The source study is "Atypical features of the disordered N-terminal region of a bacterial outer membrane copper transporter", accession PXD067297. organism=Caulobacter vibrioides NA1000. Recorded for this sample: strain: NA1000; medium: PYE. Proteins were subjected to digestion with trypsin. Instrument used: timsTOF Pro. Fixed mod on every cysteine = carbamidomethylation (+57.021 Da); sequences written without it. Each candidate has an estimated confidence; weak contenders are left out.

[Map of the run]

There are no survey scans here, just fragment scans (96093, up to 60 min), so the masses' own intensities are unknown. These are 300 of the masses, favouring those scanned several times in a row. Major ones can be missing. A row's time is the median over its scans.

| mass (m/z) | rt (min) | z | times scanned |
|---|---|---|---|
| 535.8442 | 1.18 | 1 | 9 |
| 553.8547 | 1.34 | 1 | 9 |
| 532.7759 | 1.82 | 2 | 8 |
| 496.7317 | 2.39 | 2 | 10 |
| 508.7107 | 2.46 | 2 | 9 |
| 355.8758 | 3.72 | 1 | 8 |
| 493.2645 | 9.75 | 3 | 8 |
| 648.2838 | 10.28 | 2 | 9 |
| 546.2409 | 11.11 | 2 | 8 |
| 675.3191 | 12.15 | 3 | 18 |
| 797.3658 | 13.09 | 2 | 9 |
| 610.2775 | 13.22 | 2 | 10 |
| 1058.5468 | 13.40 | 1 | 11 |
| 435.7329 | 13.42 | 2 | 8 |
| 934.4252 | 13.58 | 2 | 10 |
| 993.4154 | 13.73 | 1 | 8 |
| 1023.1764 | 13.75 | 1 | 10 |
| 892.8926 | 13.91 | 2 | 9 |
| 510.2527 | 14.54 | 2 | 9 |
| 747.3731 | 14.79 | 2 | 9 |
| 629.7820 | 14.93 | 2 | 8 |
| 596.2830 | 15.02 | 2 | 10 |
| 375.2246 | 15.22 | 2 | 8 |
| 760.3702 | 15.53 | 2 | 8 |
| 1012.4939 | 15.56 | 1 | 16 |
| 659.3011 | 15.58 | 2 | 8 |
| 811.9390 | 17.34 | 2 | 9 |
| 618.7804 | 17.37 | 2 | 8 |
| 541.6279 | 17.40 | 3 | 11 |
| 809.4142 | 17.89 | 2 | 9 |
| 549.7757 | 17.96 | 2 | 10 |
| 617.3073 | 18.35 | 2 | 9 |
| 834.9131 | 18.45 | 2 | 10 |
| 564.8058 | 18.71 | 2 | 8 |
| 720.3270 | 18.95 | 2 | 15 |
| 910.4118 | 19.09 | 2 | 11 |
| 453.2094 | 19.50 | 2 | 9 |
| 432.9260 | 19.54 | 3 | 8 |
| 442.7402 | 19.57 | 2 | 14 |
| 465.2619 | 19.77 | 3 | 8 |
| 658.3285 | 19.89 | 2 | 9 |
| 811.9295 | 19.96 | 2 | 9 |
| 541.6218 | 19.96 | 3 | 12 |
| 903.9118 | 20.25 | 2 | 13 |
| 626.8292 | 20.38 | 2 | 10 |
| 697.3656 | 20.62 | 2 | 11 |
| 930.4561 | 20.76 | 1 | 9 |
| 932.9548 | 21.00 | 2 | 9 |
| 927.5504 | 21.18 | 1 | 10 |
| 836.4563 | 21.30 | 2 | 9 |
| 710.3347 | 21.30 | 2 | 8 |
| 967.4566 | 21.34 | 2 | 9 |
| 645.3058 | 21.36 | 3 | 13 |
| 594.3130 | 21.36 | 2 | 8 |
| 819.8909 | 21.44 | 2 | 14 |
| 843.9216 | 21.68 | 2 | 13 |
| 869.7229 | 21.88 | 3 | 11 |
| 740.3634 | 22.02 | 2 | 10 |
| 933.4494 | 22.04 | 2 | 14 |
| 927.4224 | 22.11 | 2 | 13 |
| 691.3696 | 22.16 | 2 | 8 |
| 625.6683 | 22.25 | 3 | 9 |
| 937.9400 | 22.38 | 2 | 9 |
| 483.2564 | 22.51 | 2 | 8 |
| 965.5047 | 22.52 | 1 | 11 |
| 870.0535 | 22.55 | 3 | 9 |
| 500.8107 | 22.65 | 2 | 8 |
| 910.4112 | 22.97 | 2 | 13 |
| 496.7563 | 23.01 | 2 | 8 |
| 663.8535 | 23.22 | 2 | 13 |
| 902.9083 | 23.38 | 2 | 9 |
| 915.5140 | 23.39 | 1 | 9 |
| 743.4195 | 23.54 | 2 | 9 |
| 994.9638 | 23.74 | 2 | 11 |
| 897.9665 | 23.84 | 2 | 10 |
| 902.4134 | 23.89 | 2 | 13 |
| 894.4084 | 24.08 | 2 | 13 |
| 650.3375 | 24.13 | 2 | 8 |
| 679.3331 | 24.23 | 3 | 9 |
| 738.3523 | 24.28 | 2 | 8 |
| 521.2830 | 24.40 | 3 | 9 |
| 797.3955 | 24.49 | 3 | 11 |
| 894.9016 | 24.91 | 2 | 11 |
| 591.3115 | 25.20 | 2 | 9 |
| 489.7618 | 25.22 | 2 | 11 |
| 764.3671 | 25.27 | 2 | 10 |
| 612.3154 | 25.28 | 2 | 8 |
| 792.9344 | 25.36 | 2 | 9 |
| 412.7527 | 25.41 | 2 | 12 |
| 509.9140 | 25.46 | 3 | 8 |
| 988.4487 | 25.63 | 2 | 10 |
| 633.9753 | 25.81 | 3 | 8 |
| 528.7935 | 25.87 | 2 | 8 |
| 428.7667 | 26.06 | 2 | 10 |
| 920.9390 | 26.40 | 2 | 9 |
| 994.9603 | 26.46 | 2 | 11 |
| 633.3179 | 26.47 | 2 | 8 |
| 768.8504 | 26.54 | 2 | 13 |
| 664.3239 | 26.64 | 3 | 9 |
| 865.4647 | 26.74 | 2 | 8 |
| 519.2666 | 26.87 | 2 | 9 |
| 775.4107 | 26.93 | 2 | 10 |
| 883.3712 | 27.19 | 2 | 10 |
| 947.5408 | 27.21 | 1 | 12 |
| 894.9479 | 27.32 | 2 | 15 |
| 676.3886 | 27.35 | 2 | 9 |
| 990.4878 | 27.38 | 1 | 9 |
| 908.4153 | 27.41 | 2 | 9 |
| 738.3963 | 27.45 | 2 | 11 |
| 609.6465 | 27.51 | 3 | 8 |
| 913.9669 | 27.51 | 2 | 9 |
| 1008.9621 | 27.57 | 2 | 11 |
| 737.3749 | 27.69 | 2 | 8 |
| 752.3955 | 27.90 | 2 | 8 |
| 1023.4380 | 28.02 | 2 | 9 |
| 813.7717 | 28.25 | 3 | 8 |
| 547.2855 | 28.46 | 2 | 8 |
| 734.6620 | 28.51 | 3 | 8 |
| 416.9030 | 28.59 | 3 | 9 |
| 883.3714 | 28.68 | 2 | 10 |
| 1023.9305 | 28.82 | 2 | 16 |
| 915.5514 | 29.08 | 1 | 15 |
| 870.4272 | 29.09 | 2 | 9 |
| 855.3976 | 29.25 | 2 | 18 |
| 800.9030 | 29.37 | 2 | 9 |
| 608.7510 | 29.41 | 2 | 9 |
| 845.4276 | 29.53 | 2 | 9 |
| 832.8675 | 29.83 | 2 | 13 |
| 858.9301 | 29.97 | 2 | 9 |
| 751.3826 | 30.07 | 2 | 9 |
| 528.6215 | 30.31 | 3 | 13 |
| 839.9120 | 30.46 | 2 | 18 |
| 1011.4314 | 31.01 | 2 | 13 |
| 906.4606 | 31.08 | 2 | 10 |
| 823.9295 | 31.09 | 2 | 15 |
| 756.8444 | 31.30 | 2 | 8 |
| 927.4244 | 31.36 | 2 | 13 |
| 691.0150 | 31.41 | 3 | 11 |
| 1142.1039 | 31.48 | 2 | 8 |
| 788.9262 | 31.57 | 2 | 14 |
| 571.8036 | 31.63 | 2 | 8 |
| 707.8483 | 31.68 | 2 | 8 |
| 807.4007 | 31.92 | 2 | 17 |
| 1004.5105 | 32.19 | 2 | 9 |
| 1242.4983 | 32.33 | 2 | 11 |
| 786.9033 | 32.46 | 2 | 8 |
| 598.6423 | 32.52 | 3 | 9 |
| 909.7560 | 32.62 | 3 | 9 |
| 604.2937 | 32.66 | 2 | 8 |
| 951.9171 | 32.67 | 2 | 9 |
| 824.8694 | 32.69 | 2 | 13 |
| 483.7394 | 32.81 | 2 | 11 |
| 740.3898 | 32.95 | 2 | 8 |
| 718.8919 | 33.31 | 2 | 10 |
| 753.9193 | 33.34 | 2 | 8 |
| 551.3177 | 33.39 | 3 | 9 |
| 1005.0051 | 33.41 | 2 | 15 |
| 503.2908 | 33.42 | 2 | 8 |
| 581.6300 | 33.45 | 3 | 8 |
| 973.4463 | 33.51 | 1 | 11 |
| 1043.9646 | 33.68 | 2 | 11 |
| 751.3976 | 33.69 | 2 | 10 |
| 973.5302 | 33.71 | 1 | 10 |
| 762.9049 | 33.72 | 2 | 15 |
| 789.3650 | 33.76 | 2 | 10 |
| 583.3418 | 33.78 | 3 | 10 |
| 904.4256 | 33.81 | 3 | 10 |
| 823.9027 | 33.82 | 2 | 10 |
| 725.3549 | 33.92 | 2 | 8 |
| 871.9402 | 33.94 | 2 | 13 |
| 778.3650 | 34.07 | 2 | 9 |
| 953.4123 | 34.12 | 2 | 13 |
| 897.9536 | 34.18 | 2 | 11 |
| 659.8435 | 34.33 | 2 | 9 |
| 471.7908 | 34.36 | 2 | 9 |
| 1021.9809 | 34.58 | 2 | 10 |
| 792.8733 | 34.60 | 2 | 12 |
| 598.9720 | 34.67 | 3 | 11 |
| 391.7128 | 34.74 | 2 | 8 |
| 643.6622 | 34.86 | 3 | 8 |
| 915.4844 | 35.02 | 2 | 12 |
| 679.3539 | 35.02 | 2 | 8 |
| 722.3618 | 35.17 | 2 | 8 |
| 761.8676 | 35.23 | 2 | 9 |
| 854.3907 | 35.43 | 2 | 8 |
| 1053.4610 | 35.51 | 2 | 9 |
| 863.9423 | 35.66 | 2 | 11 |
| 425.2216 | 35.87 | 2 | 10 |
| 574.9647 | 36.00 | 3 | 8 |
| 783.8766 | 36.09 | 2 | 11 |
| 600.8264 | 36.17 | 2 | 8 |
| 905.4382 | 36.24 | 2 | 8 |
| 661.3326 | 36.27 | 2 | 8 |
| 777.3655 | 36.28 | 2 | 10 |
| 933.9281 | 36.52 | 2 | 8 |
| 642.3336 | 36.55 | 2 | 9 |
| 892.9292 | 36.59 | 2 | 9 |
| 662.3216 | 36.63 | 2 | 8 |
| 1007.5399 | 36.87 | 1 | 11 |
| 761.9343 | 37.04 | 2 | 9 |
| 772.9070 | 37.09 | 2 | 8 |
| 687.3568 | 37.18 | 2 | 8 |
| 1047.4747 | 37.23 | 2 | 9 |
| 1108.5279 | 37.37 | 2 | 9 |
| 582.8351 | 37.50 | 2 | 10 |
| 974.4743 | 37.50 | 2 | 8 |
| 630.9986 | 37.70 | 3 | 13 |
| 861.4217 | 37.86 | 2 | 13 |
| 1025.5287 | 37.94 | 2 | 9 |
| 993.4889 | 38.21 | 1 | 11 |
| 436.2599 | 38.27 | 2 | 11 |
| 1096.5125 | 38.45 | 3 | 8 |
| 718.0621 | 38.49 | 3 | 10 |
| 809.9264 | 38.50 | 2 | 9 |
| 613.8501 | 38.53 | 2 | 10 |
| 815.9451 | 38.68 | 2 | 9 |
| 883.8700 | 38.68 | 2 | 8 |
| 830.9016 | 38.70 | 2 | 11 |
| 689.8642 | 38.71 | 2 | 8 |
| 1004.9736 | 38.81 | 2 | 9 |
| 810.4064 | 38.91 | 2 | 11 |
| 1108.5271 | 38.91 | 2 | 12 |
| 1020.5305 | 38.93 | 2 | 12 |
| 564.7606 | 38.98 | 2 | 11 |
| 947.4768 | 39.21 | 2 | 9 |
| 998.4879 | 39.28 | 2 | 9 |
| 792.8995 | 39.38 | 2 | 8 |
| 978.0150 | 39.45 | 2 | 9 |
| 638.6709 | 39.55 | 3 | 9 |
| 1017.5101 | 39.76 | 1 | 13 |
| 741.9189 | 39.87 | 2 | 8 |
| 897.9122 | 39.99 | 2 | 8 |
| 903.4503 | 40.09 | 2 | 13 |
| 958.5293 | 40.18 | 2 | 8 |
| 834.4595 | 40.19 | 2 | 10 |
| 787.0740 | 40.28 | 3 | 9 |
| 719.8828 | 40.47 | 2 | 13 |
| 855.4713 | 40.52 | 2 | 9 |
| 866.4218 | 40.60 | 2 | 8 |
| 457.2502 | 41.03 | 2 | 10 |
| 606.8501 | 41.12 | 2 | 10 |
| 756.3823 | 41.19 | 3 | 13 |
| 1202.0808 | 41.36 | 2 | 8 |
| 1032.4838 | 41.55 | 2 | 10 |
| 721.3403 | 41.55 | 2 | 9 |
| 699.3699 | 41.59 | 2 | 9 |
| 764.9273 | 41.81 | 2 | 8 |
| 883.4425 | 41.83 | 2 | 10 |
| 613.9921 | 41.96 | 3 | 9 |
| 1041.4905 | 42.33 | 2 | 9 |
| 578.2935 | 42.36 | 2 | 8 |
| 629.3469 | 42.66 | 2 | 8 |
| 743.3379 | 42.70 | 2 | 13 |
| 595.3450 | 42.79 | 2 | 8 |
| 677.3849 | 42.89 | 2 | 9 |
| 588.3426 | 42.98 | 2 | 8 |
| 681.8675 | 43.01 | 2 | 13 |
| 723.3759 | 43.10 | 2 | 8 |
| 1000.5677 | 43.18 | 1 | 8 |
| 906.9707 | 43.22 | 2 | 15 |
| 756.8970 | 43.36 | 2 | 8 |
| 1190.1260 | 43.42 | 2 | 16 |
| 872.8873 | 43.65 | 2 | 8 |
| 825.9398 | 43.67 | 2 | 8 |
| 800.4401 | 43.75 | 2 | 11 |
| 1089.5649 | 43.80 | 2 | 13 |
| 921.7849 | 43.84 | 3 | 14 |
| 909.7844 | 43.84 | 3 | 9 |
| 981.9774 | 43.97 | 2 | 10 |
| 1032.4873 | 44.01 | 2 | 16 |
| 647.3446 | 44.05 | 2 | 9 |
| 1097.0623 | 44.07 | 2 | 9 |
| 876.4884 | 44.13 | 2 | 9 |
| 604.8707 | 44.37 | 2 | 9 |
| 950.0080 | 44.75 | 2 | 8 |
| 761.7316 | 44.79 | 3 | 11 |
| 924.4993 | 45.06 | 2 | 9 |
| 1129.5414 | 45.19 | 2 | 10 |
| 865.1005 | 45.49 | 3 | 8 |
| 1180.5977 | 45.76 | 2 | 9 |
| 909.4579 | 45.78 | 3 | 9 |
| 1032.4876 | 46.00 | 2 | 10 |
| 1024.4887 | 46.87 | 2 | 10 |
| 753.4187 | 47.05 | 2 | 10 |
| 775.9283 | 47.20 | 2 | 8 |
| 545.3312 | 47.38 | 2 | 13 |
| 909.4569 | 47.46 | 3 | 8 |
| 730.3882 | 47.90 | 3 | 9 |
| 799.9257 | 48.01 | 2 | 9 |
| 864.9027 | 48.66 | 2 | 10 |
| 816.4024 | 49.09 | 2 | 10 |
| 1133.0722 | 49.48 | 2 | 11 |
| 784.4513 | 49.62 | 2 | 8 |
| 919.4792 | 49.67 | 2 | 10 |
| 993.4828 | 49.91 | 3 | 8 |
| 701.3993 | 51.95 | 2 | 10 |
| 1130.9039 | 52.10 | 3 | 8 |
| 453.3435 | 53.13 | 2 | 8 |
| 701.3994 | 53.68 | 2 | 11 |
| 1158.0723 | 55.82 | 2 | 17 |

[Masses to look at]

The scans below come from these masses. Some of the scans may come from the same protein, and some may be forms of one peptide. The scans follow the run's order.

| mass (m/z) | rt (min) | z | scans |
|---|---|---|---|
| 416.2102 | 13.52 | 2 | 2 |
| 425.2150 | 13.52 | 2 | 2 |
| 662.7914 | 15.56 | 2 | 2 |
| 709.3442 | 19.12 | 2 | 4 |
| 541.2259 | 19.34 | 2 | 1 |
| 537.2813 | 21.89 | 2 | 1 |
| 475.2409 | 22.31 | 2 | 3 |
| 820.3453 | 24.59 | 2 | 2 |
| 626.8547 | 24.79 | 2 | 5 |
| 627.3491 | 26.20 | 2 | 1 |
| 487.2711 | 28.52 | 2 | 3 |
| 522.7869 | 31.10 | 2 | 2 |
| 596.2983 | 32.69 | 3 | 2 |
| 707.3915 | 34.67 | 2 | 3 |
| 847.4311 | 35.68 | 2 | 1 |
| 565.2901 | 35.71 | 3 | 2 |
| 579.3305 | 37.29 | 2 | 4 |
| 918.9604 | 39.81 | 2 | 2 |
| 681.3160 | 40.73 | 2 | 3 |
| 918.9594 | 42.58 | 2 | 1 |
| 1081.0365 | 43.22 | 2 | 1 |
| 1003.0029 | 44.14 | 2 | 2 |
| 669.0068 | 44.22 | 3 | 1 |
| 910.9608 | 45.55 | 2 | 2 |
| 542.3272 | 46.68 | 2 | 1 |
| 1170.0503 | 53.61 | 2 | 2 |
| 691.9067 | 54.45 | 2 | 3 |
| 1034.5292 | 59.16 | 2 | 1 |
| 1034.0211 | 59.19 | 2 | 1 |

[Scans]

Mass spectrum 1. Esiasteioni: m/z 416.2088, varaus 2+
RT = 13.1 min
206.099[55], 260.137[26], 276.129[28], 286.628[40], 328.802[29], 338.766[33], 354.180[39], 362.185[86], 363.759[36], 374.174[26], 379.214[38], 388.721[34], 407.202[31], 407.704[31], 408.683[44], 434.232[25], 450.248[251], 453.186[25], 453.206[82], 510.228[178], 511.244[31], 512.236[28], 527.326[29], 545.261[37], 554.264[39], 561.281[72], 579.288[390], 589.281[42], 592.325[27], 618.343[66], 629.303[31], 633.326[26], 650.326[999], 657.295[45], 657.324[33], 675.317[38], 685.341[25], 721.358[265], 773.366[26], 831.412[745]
Hits: unknown

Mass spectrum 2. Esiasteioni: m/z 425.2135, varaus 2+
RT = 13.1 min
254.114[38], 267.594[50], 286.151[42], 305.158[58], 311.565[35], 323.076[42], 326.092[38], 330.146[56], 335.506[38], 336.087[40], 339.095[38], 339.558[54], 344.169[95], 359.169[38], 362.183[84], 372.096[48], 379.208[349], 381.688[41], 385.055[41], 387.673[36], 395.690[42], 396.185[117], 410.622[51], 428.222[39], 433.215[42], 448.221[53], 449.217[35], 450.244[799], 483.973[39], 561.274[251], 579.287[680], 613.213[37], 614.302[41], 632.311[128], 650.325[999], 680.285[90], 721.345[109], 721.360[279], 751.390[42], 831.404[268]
Hits:
- QAAEAGFR (confidence 99%)
Source protein: 3-hydroxyisobutyrate dehydrogenase (CCNA_01416, A0A0H3C9B4)
Assignments: 650.325 y6, 450.244 y4, 579.287 y5, 379.208 y3, 721.360 y7, 561.274 y5-H2O, 632.311 y6-H2O, 362.183 y3-NH3, 305.158 y2-NH3, 433.215 y4-NH3, 254.114 b3-NH3

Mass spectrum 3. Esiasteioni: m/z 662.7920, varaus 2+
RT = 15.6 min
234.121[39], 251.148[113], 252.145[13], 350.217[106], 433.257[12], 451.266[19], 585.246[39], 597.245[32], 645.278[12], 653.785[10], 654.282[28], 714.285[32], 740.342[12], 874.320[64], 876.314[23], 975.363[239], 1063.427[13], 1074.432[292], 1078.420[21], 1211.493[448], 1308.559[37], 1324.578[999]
Hits:
- IHVTCEYCSR (confidence 99%)
Source protein: 33 kDa chaperonin (hslO, B8GYL6)
Assignments: 1324.578 prec, 1211.493 y9, 1074.432 y8, 975.363 y7, 251.148 b2, 350.217 b3, 874.320 y6, 585.246 y4, 714.285 y5, 597.245 y9-H2O²⁺, 654.282 prec-NH3²⁺, 451.266 b4, 1063.427 b8, 740.342 b6, 433.257 b4-H2O, 653.785 prec-H2O²⁺

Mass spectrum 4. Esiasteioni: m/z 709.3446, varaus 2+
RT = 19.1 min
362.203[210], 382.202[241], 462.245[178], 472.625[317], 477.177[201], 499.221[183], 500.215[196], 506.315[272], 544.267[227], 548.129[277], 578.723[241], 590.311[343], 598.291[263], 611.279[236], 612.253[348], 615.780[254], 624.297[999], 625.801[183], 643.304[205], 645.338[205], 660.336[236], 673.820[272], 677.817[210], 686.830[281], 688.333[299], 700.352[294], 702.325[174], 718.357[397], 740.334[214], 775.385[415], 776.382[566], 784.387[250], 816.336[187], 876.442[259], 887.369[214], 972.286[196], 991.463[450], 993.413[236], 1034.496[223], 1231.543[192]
Hits:
- AVGQADTGQGATWR (confidence 99%)
Source protein: 33 kDa chaperonin (hslO, B8GYL6)
Assignments: 624.297 y12²⁺, 991.463 y9, 775.385 y7, 718.357 y6, 590.311 y5, 700.352 prec-H2O²⁺, 673.820 y13²⁺, 876.442 y8, 615.780 y12-NH3²⁺, 643.304 b7, 462.245 y3

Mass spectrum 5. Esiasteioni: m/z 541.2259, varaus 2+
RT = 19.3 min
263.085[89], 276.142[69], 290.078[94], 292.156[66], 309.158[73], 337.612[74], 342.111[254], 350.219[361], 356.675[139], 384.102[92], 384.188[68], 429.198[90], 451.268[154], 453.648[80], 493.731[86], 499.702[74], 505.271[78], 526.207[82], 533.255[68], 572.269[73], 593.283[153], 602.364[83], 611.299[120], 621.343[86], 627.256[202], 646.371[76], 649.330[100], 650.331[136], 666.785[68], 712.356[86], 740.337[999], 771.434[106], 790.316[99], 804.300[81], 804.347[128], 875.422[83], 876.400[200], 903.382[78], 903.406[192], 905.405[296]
Compared with scan 3, this peptide measures about 243.13 Da lighter. Shared peaks include that scan's b3, b4 and b6. Moved by the same mass: that scan's y4 to 342.111 (y2 here).
Hits:
- IHVTCEYC (confidence 95%)
Source protein: 33 kDa chaperonin (hslO, B8GYL6)
Assignments: 740.337 b6, 350.219 b3, 342.111 y2, 903.406 b7, 451.268 b4, 593.283 b5-H2O, 611.299 b5

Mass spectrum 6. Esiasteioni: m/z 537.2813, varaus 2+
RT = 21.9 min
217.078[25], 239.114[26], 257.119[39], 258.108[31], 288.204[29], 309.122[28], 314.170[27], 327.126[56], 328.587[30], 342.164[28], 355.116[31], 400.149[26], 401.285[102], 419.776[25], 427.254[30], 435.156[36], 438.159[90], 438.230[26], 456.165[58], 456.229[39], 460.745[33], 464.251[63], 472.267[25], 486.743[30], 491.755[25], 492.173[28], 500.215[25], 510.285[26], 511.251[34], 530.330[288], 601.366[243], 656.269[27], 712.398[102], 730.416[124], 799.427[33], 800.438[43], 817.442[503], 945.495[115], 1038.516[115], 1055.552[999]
Hits:
- QQSEAELLR (confidence 99%)
Source protein: TetR-family transcriptional regulator (CCNA_02578, A0A0H3C9G1)
Assignments: 817.442 y7, 530.330 y4, 601.366 y5, 730.416 y6, 945.495 y8, 712.398 y6-H2O, 401.285 y3, 464.251 y8-H2O²⁺, 456.165 b4-NH3, 327.126 b3-NH3, 257.119 b2, 799.427 y7-H2O, 427.254 AELL internal, 288.204 y2, 314.170 AEL internal, 239.114 b2-H2O

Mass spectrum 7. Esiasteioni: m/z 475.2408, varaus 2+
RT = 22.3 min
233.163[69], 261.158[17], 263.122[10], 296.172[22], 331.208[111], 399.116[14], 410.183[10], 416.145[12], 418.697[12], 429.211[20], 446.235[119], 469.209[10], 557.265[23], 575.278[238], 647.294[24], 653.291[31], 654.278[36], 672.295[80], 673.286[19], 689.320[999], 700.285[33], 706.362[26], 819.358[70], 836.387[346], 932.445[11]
Hits:
- LFNEDGVR (confidence 99%)
Source protein: 33 kDa chaperonin (hslO, B8GYL6)
Assignments: 689.320 y6, 836.387 y7, 575.278 y5, 446.235 y4, 331.208 y3, 672.295 y6-NH3, 819.358 y7-NH3, 233.163 a2, 557.265 y5-H2O, 429.211 y4-NH3, 261.158 b2, 418.697 y7²⁺, 410.183 y7-NH3²⁺

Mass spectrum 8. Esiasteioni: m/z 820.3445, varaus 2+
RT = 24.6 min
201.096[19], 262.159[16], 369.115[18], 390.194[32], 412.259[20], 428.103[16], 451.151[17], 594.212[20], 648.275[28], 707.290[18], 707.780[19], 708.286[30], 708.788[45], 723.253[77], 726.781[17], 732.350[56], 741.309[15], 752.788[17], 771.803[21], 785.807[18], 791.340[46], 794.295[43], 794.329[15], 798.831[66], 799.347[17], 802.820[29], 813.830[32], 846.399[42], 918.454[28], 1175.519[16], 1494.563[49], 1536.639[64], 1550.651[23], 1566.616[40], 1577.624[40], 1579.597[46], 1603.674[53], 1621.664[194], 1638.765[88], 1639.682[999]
Hits:
- VQALEEANNDLENK with an iron(III) ion in place of three protons (+52.911 Da); the site is not settled (confidence 40%)
Source protein: Keratin, type I cytoskeletal 9 (KRT9, P35527, Homo sapiens) (or a close relative), a common contaminant, if the peptide is right
Assignments: 1639.682 prec, 723.253 b6, 732.350 y6, 794.295 b7, 846.399 y7, 390.194 y3, 412.259 b4

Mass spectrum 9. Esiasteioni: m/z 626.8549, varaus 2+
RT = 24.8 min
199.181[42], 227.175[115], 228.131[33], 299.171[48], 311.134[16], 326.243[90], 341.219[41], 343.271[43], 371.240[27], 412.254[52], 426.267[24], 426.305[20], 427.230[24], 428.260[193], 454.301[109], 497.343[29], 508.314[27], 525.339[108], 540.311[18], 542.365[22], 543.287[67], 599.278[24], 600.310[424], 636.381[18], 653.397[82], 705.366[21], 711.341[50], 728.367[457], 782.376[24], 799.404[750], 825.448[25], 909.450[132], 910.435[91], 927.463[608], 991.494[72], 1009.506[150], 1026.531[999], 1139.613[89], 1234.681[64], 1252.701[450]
Hits:
- LIVQAQGDGPVR (confidence 99%)
Source protein: 33 kDa chaperonin (hslO, B8GYL6)
Assignments: 1026.531 y10, 799.404 y8, 927.463 y9, 728.367 y7, 1252.701 prec, 600.310 y6, 428.260 y4, 1009.506 y10-NH3, 909.450 y9-H2O, 227.175 b2, 454.301 b4, 525.339 b5, 910.435 y9-NH3, 326.243 b3, 1139.613 y11, 653.397 b6, 543.287 y5, 412.254 IVQA internal, 711.341 y7-NH3, 299.171 VQA internal, 199.181 a2, 341.219 IVQ internal, 497.343 a5, 371.240 y3, 508.314 b5-NH3, 825.448 b8, 782.376 y8-NH3, 427.230 VQAQ internal, 426.305 a4

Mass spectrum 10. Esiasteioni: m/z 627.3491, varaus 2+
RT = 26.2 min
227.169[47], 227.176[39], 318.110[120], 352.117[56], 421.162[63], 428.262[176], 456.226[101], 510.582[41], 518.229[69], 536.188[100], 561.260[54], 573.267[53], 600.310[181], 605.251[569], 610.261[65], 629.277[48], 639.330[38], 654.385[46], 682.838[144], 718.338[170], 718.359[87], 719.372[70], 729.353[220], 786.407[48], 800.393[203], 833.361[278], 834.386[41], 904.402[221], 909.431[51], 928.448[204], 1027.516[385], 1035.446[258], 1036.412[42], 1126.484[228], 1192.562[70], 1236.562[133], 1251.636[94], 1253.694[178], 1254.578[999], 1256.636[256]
Against scan 9, the neutral mass is about 0.99 Da heavier. The peaks in common include that scan's b2, y4 and y6. Shifted by that mass: scan 9's b6 to 654.385, y7 to 729.353, y8 to 800.393, y9 to 928.448, y10 to 1027.516.
Hits:
- LIVQAQ(deam)GDGPVR (confidence 99%)
Source protein: 33 kDa chaperonin (hslO, B8GYL6)
Assignments: 1027.516 y10, 729.353 y7, 928.448 y9, 800.393 y8, 600.310 y6, 1253.694 prec, 428.262 y4, 654.385 b6, 227.176 b2

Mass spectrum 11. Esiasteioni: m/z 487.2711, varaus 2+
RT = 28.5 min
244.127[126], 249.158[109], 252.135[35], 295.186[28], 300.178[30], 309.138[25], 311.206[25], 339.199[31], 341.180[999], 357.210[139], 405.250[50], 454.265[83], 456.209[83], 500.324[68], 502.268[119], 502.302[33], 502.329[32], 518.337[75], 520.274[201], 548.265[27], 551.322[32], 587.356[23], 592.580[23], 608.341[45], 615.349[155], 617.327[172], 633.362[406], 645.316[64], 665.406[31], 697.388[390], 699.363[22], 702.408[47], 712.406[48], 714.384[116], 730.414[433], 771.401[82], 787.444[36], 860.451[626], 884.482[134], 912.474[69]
Hits:
- IYKLDPPGA (confidence 99%)
Source protein: 33 kDa chaperonin (hslO, B8GYL6)
Assignments: 341.180 y4, 860.451 y8, 730.414 b6, 633.362 b5, 697.388 y7, 520.274 YKLD internal, 615.349 b5-H2O, 357.210 KLD internal, 884.482 b8, 244.127 y3, 249.158 a2, 454.265 KLDP internal, 456.209 y5, 518.337 b4, 500.324 b4-H2O, 405.250 b3, 712.406 b6-H2O, 252.135 PPG internal

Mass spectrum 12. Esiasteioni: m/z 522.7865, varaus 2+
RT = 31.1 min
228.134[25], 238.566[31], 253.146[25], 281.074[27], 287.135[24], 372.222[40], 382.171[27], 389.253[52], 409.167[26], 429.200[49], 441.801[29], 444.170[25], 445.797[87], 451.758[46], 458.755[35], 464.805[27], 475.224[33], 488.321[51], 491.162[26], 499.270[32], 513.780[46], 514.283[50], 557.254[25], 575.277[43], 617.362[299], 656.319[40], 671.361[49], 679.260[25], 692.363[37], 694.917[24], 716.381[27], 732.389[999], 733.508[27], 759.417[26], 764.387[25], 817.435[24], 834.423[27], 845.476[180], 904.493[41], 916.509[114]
Hits:
- GAAIDEVLTR (confidence 99%)
Source protein: 33 kDa chaperonin (hslO, B8GYL6)
Assignments: 732.389 y6, 617.362 y5, 845.476 y7, 916.509 y8, 389.253 y3, 488.321 y4, 514.283 prec-NH3²⁺, 429.200 AIDE internal, 513.780 prec-H2O²⁺, 656.319 b7, 372.222 y3-NH3, 458.755 y8²⁺, 557.254 b6

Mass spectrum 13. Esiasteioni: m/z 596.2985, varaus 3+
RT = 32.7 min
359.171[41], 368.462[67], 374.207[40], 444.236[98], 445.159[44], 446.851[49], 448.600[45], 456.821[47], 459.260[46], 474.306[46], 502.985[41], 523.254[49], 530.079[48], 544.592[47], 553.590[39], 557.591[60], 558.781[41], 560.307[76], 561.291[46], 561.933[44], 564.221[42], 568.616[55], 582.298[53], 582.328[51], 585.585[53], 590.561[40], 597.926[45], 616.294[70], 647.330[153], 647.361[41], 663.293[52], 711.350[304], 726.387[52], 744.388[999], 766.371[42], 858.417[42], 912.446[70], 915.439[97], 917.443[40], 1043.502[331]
Hits:
- SIIHMEFGQPSTGAPSK (confidence 99%)
Source protein: Aminotransferase (CCNA_02539, A0A0H3CCD5)
Assignments: 744.388 y8, 1043.502 b9, 711.350 b6, 647.330 y7, 915.439 b8, 560.307 y6, 912.446 y10-NH3, 582.298 b5, 726.387 y8-H2O, 459.260 y5, 858.417 b7

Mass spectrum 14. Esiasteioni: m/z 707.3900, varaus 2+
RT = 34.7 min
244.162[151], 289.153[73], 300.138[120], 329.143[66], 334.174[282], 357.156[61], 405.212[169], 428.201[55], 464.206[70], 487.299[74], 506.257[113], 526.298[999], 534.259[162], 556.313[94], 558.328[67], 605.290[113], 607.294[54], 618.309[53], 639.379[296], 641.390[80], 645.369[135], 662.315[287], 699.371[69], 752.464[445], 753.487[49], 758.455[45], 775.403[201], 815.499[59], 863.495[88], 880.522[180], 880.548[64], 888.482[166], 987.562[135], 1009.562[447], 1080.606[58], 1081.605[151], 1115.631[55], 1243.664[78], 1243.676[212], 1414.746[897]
Hits:
- AVYAEQILPNAPK (confidence 99%)
Source protein: 3-hydroxyisobutyrate dehydrogenase (CCNA_01416, A0A0H3C9B4)
Assignments: 526.298 y5, 1009.562 y9, 752.464 y7, 639.379 y6, 662.315 b6, 334.174 b3, 775.403 b7, 880.522 y8, 405.212 b4, 888.482 b8, 534.259 b5, 244.162 y2, 506.257 a5, 863.495 y8-NH3, 1243.664 y11, 329.143 AEQ internal, 1080.606 y10

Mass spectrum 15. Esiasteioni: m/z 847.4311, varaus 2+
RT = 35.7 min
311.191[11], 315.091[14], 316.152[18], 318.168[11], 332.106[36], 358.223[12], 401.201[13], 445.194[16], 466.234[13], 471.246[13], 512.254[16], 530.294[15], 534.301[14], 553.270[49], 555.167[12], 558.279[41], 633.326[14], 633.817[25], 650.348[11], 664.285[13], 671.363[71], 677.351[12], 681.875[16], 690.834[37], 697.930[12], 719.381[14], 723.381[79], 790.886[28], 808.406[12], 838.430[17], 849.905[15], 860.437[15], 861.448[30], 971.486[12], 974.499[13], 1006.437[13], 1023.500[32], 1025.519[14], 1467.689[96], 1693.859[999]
Hits:
- IISDEIYHGLSYAGR (confidence 99%)
Source protein: Aminotransferase (CCNA_02539, A0A0H3CCD5)
Assignments: 1693.859 prec, 1467.689 y13, 723.381 y7, 671.363 b6, 553.270 y5, 558.279 b5, 690.834 y12²⁺, 1023.500 y9, 790.886 y14²⁺, 316.152 ISD internal, 838.430 prec-H2O²⁺, 445.194 ISDE internal, 512.254 y9²⁺, 860.437 y8, 633.326 y11²⁺, 971.486 b8

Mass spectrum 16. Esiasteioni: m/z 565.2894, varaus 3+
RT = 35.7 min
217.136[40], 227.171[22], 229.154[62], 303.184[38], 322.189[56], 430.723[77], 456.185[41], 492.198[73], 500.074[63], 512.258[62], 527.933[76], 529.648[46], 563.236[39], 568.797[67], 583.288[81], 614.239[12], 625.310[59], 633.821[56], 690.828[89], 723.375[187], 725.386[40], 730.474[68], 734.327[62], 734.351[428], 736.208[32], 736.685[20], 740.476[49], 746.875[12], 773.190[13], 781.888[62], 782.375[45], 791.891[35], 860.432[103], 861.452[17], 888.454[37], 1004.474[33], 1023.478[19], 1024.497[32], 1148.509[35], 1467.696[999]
The same neutral mass as scan 15, at another charge and at about the same time. The peaks in common include scan 15's y7, y8, y9²⁺, y12²⁺ and y13.
Hits:
- IISDEIYHGLSYAGR (confidence 90%)
Source protein: Aminotransferase (CCNA_02539, A0A0H3CCD5)
Assignments: 1467.696 y13, 734.351 y13²⁺, 723.375 y7, 860.432 y8, 690.828 y12²⁺, 430.723 y8²⁺, 568.797 y10²⁺, 512.258 y9²⁺, 781.888 y14-H2O²⁺, 782.375 y14-NH3²⁺

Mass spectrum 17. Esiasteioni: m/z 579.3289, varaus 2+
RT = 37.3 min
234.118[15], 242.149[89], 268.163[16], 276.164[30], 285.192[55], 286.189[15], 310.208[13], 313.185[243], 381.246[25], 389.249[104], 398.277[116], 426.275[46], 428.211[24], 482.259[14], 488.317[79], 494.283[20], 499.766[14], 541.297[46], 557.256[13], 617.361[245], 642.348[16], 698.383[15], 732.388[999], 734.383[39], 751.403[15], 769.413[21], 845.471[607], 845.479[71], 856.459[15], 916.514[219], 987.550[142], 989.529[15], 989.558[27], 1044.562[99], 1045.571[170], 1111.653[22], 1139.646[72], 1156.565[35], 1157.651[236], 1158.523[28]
Against scan 12, this peptide measures about 113.08 Da heavier. Recurring here: scan 12's y3, y4, y5, y6, y7 and y8. Shifted by that mass: scan 12's b7 to 769.413 (b8 here).
Hits:
- LGAAIDEVLTR (confidence 99%)
Source protein: 33 kDa chaperonin (hslO, B8GYL6)
Assignments: 732.388 y6, 845.471 y7, 617.361 y5, 313.185 b4, 1157.651 prec, 916.514 y8, 987.550 y9, 398.277 a5, 389.249 y3, 1044.562 y10, 242.149 b3, 488.317 y4, 285.192 a4, 541.297 b6, 426.275 b5, 276.164 y2, 769.413 b8, 494.283 y9²⁺, 751.403 b8-H2O

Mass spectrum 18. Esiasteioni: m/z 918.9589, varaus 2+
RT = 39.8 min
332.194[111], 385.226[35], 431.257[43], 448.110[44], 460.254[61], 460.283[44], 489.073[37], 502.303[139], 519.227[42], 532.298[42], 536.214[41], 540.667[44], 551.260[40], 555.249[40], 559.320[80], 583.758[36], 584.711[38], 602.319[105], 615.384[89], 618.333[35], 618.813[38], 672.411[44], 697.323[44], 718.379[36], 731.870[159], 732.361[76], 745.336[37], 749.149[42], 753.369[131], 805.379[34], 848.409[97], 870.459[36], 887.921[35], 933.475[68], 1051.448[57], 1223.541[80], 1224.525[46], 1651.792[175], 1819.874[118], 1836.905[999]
Hits:
- IAFIGLGNM(ox)GGGMAANQAK (confidence 85%)
- IAFIGLGNMGGGM(ox)AANQAK (confidence 5%)
The peaks do not settle the modification site.
Source protein: 3-hydroxyisobutyrate dehydrogenase (CCNA_01416, A0A0H3C9B4)
Assignments, assuming the first: 1836.905 prec, 502.303 b5, 753.369 y16²⁺, 332.194 b3, 602.319 y6, 615.384 b6, 933.475 b9, 460.254 y4, 1051.448 y11, 672.411 b7

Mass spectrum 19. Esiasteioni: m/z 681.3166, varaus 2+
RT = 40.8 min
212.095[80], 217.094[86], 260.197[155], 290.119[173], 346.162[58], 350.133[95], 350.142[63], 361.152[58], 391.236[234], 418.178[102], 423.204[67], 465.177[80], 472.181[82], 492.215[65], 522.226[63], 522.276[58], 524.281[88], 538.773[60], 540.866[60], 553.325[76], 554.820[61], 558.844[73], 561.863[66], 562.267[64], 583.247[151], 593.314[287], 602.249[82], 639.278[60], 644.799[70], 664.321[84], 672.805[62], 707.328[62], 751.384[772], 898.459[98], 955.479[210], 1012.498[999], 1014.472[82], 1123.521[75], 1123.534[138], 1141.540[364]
Hits:
- GYEGGFASAMMLK (confidence 99%)
Source protein: 3-hydroxyisobutyrate dehydrogenase (CCNA_01416, A0A0H3C9B4)
Assignments: 1012.498 y10, 751.384 y7, 1141.540 y11, 593.314 y5, 391.236 y3, 955.479 y9, 290.119 SAM internal, 260.197 y2, 898.459 y8, 350.133 b3, 1123.521 y11-H2O, 562.267 y11-H2O²⁺, 672.805 prec-NH3²⁺, 361.152 ASAM internal, 522.276 y4

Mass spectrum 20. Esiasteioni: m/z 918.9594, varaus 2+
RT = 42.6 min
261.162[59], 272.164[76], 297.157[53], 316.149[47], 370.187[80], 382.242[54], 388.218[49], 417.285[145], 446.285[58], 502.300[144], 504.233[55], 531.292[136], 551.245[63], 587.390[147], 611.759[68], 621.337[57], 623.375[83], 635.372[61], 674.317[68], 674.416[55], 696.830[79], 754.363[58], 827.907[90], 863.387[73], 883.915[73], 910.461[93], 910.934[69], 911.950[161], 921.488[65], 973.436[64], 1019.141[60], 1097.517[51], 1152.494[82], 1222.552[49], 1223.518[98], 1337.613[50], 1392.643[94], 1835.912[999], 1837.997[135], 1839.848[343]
Hits:
- IAFIGLGNM(ox)GGGMAANQAK (confidence 50%)
- IAFIGLGNMGGGM(ox)AANQAK (confidence 10%)
The peaks do not settle the modification site.
Source protein: 3-hydroxyisobutyrate dehydrogenase (CCNA_01416, A0A0H3C9B4), if the peptide is right
Assignments, assuming the first: 502.300 b5, 531.292 y5, 1392.643 y15, 910.461 prec-NH3²⁺, 696.830 y15²⁺, 611.759 y13²⁺, 1222.552 y13

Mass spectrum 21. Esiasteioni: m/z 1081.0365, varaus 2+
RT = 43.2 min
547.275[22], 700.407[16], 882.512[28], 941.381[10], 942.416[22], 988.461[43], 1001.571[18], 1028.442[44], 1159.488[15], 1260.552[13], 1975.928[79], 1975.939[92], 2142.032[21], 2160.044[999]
Hits: unassigned
Some peaks fit a peptide that may have been co-isolated: ALPVAFTSLTMSPHCGDEVK, 2+, precursor 1080.53. Ions: 547.275 y5, 700.407 b7, 1001.571 b10, 1028.442 y9, 1159.488 y10, 1975.928 y18

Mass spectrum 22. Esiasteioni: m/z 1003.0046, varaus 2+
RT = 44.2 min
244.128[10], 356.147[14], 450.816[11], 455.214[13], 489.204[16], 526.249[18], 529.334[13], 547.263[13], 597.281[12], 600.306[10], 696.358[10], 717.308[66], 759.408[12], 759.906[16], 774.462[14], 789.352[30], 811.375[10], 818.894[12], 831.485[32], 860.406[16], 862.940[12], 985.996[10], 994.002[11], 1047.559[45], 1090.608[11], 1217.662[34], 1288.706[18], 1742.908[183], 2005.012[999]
Hits:
- FDPEEVAAVSEGFVRPGAK (confidence 90%)
Source protein: 33 kDa chaperonin (hslO, B8GYL6)
Assignments: 2005.012 prec, 1742.908 y17, 717.308 b6, 1047.559 y10, 1217.662 y12, 831.485 y8, 1288.706 y13, 526.249 PEEVA internal, 489.204 b4, 356.147 PEE internal, 774.462 y7, 455.214 PEEV internal, 994.002 prec-H2O²⁺

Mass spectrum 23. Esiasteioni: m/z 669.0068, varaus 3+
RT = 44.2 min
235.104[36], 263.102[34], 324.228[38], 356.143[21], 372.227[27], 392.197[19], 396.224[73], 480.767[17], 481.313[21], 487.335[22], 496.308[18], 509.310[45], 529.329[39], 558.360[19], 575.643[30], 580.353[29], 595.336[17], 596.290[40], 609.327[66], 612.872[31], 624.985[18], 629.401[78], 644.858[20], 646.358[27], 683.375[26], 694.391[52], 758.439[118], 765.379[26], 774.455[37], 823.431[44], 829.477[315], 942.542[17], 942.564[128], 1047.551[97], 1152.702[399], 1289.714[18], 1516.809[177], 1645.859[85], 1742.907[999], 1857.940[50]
Same neutral mass as scan 22, at another charge and at about the same time. Recurring here: scan 22's y7, y10 and y17.
Hits:
- FDPEEVAAVSEGFVRPGAK (confidence 99%)
Source protein: 33 kDa chaperonin (hslO, B8GYL6)
Assignments: 1742.907 y17, 1516.809 y15, 1047.551 y10, 1645.859 y16, 609.327 y12²⁺, 694.391 y14²⁺, 1857.940 y18, 823.431 y16²⁺, 774.455 y7, 235.104 a2, 263.102 b2, 372.227 y4, 356.143 PEE internal, 644.858 y13²⁺, 480.767 y9²⁺
Probable second peptide in the scan: GGAPLLAEAAIGAVK, 2+, precursor 669.39. Ions: 396.224 b5, 509.310 b6, 558.360 y6, 629.401 y7, 758.439 y8, 829.477 y9, 942.564 y10, 1152.702 y12

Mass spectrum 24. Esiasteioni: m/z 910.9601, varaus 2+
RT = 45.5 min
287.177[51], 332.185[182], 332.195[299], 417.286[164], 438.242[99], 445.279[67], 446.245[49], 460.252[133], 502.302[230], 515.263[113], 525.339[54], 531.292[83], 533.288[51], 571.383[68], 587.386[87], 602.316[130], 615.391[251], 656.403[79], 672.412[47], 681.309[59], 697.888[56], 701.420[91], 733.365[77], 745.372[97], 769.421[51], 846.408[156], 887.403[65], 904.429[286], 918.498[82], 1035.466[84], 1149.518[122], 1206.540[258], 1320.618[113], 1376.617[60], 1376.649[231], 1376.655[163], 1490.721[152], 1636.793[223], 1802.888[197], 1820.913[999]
Against scan 18, the neutral mass is about 16.00 Da lighter. The peaks in common include that scan's b3, b5, b6, b7, y4 and y6. Shifted by that mass, divided by the ion's charge: that scan's y11 to 1035.466, y16²⁺ to 745.372.
Hits:
- IAFIGLGNMGGGMAANQAK (confidence 99%)
Source protein: 3-hydroxyisobutyrate dehydrogenase (CCNA_01416, A0A0H3C9B4)
Assignments: 1820.913 prec, 332.195 b3, 904.429 y10, 1206.540 y13, 615.391 b6, 1376.649 y15, 502.302 b5, 1636.793 y17, 417.286 a4, 460.252 y4, 602.316 y6, 1149.518 y12, 745.372 y16²⁺, 1035.466 y11, 531.292 y5, 733.365 y7, 445.279 b4, 887.403 y10-NH3, 769.421 b8-NH3, 672.412 b7

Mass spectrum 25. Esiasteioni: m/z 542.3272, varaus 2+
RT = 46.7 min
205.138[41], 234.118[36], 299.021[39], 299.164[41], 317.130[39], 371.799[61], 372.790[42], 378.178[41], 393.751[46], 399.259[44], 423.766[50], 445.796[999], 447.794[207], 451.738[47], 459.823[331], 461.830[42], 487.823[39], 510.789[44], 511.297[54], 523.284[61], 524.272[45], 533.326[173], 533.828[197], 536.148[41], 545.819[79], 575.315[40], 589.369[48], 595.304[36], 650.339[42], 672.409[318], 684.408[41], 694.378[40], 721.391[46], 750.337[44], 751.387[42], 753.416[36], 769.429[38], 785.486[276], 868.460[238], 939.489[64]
Hits:
- QGLIEALIAR (confidence 60%)
Source protein: TetR-family transcriptional regulator (CCNA_02578, A0A0H3C9G1), if the peptide is right
Assignments: 672.409 y6, 785.486 y7, 533.828 prec-H2O²⁺ isotope, 533.326 prec-H2O²⁺, 523.284 b5-H2O, 524.272 b5-NH3, 595.304 b6-NH3

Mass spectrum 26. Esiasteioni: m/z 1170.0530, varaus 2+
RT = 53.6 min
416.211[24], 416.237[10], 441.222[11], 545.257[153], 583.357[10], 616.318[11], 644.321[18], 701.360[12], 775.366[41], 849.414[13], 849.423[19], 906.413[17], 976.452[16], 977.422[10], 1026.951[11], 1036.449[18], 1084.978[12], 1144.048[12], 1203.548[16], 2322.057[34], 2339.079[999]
Hits:
- IGVVMDSFSAEEVAEMVEPDGK (confidence 90%)
Source protein: 33 kDa chaperonin (hslO, B8GYL6)
Assignments: 545.257 y5, 775.366 y7, 416.211 y4, 644.321 y6, 1203.548 y11, 849.414 b8, 1084.978 y20²⁺, 1026.951 y19-NH3²⁺

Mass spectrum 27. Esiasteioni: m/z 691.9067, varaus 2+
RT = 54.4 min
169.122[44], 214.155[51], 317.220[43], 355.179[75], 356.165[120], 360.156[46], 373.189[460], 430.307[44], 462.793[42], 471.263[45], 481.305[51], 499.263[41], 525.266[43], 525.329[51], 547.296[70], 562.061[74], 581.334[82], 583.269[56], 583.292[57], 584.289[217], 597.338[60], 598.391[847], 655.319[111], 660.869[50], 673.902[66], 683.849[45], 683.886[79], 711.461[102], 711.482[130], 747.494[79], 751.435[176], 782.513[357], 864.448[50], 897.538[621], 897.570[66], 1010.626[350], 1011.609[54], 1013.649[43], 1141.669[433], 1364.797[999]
Hits:
- QLMLDALPALGLK (confidence 99%)
Source protein: Aminotransferase (CCNA_02539, A0A0H3CCD5)
Assignments: 598.391 y6, 897.538 y9, 373.189 b3, 1141.669 y11, 782.513 y8, 1010.626 y10, 711.482 y7, 356.165 b3-NH3, 655.319 b6-NH3, 355.179 b3-H2O, 583.292 b5-H2O, 214.155 a2, 864.448 b8-H2O, 430.307 y4, 317.220 y3

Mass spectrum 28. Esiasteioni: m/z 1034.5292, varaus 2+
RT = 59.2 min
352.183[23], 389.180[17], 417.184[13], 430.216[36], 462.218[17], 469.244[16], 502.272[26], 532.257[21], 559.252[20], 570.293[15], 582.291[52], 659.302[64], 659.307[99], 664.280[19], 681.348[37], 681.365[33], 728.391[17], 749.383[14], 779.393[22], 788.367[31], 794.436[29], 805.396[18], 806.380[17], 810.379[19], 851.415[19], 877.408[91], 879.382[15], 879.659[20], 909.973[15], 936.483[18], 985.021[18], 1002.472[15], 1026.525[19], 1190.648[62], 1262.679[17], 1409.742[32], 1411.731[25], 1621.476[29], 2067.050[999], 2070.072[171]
Hits:
- TPSMLEFAPDALIVNSFSK picked at isotope +1 (confidence 90%)
Source protein: Aminotransferase (CCNA_02539, A0A0H3CCD5)
Assignments: 2067.050 prec, 659.307 b6, 877.408 b8, 1190.648 y11, 582.291 y5, 681.348 y6, 788.367 b7-H2O, 794.436 y7, 806.380 b7, 417.184 b4

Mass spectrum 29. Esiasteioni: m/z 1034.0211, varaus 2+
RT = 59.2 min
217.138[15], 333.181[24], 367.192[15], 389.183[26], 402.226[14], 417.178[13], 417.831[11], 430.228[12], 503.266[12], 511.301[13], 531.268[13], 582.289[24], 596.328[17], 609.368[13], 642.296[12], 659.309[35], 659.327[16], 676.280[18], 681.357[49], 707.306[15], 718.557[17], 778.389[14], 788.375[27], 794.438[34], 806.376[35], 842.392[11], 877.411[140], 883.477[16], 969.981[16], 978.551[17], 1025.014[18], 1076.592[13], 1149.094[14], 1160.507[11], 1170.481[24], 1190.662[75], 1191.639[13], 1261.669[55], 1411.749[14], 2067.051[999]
Hits:
- TPSMLEFAPDALIVNSFSK (confidence 99%)
Source protein: Aminotransferase (CCNA_02539, A0A0H3CCD5)
Assignments: 2067.051 prec, 877.411 b8, 1190.662 y11, 1261.669 y12, 681.357 y6, 806.376 b7, 659.309 b6, 794.438 y7, 788.375 b7-H2O, 389.183 a4, 582.289 y5, 1025.014 prec-H2O²⁺, 978.551 y9, 417.178 b4, 1160.507 b11

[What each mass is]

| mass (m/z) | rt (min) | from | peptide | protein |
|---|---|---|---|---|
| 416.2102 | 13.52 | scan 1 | unknown | - |
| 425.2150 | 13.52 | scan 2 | QAAEAGFR | 3-hydroxyisobutyrate dehydrogenase (A0A0H3C9B4) |
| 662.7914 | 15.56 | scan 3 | IHVTCEYCSR | hslO |
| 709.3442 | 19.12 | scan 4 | AVGQADTGQGATWR | hslO |
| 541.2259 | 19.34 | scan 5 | IHVTCEYC | hslO |
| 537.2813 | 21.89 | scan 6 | QQSEAELLR | TetR-family transcriptional regulator (A0A0H3C9G1) |
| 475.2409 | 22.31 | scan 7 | LFNEDGVR | hslO |
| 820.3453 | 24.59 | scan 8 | VQALEEANNDLENK plus an iron(III) ion in place of three protons (+52.911 Da), site not determined (only a guess) | KRT9 of Homo sapiens (or a close relative), a contaminant, if the peptide is right |
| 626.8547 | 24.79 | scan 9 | LIVQAQGDGPVR | hslO |
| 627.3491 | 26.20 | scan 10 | LIVQAQ(deam)GDGPVR | hslO |
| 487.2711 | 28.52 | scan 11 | IYKLDPPGA | hslO |
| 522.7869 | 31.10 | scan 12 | GAAIDEVLTR | hslO |
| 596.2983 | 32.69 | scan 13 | SIIHMEFGQPSTGAPSK | Aminotransferase (A0A0H3CCD5) |
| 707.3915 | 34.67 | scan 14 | AVYAEQILPNAPK | 3-hydroxyisobutyrate dehydrogenase (A0A0H3C9B4) |
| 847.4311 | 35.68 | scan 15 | IISDEIYHGLSYAGR | Aminotransferase (A0A0H3CCD5) |
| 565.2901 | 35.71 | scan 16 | IISDEIYHGLSYAGR | Aminotransferase (A0A0H3CCD5) |
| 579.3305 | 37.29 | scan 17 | LGAAIDEVLTR | hslO |
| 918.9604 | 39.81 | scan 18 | IAFIGLGNM(ox)GGGMAANQAK (site uncertain) | 3-hydroxyisobutyrate dehydrogenase (A0A0H3C9B4) |
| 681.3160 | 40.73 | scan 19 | GYEGGFASAMMLK | 3-hydroxyisobutyrate dehydrogenase (A0A0H3C9B4) |
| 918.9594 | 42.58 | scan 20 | IAFIGLGNM(ox)GGGMAANQAK (only a guess) | 3-hydroxyisobutyrate dehydrogenase (A0A0H3C9B4), if the peptide is right |
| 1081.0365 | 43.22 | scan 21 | unknown | - |
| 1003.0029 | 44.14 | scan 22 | FDPEEVAAVSEGFVRPGAK | hslO |
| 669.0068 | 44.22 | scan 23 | FDPEEVAAVSEGFVRPGAK | hslO |
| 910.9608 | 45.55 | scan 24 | IAFIGLGNMGGGMAANQAK | 3-hydroxyisobutyrate dehydrogenase (A0A0H3C9B4) |
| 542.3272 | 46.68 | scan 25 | QGLIEALIAR (uncertain) | TetR-family transcriptional regulator (A0A0H3C9G1), if the peptide is right |
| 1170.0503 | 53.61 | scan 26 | IGVVMDSFSAEEVAEMVEPDGK | hslO |
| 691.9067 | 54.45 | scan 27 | QLMLDALPALGLK | Aminotransferase (A0A0H3CCD5) |
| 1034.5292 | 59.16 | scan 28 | TPSMLEFAPDALIVNSFSK picked at isotope +1 | Aminotransferase (A0A0H3CCD5) |
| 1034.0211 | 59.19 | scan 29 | TPSMLEFAPDALIVNSFSK | Aminotransferase (A0A0H3CCD5) |

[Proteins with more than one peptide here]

- Scans 2, 14, 18, 19 and 24: 4 peptides of 3-hydroxyisobutyrate dehydrogenase (CCNA_01416, A0A0H3C9B4). These scans cover residues 4-22, 73-85, 106-113 and 232-244 of its 298 residues. Scan 20 may belong here too.
- Scans 3, 4, 5, 7, 9, 10, 11, 12, 17, 22, 23 and 26: 10 peptides of 33 kDa chaperonin (hslO, B8GYL6). These scans cover residues 32-42, 73-84, 102-120, 173-186, 237-244 and 262-302 of its 302 residues.
- Scans 13, 15, 16, 27, 28 and 29: 4 peptides of Aminotransferase (CCNA_02539, A0A0H3CCD5). These scans cover residues 26-42, 190-223 and 287-299 of its 381 residues.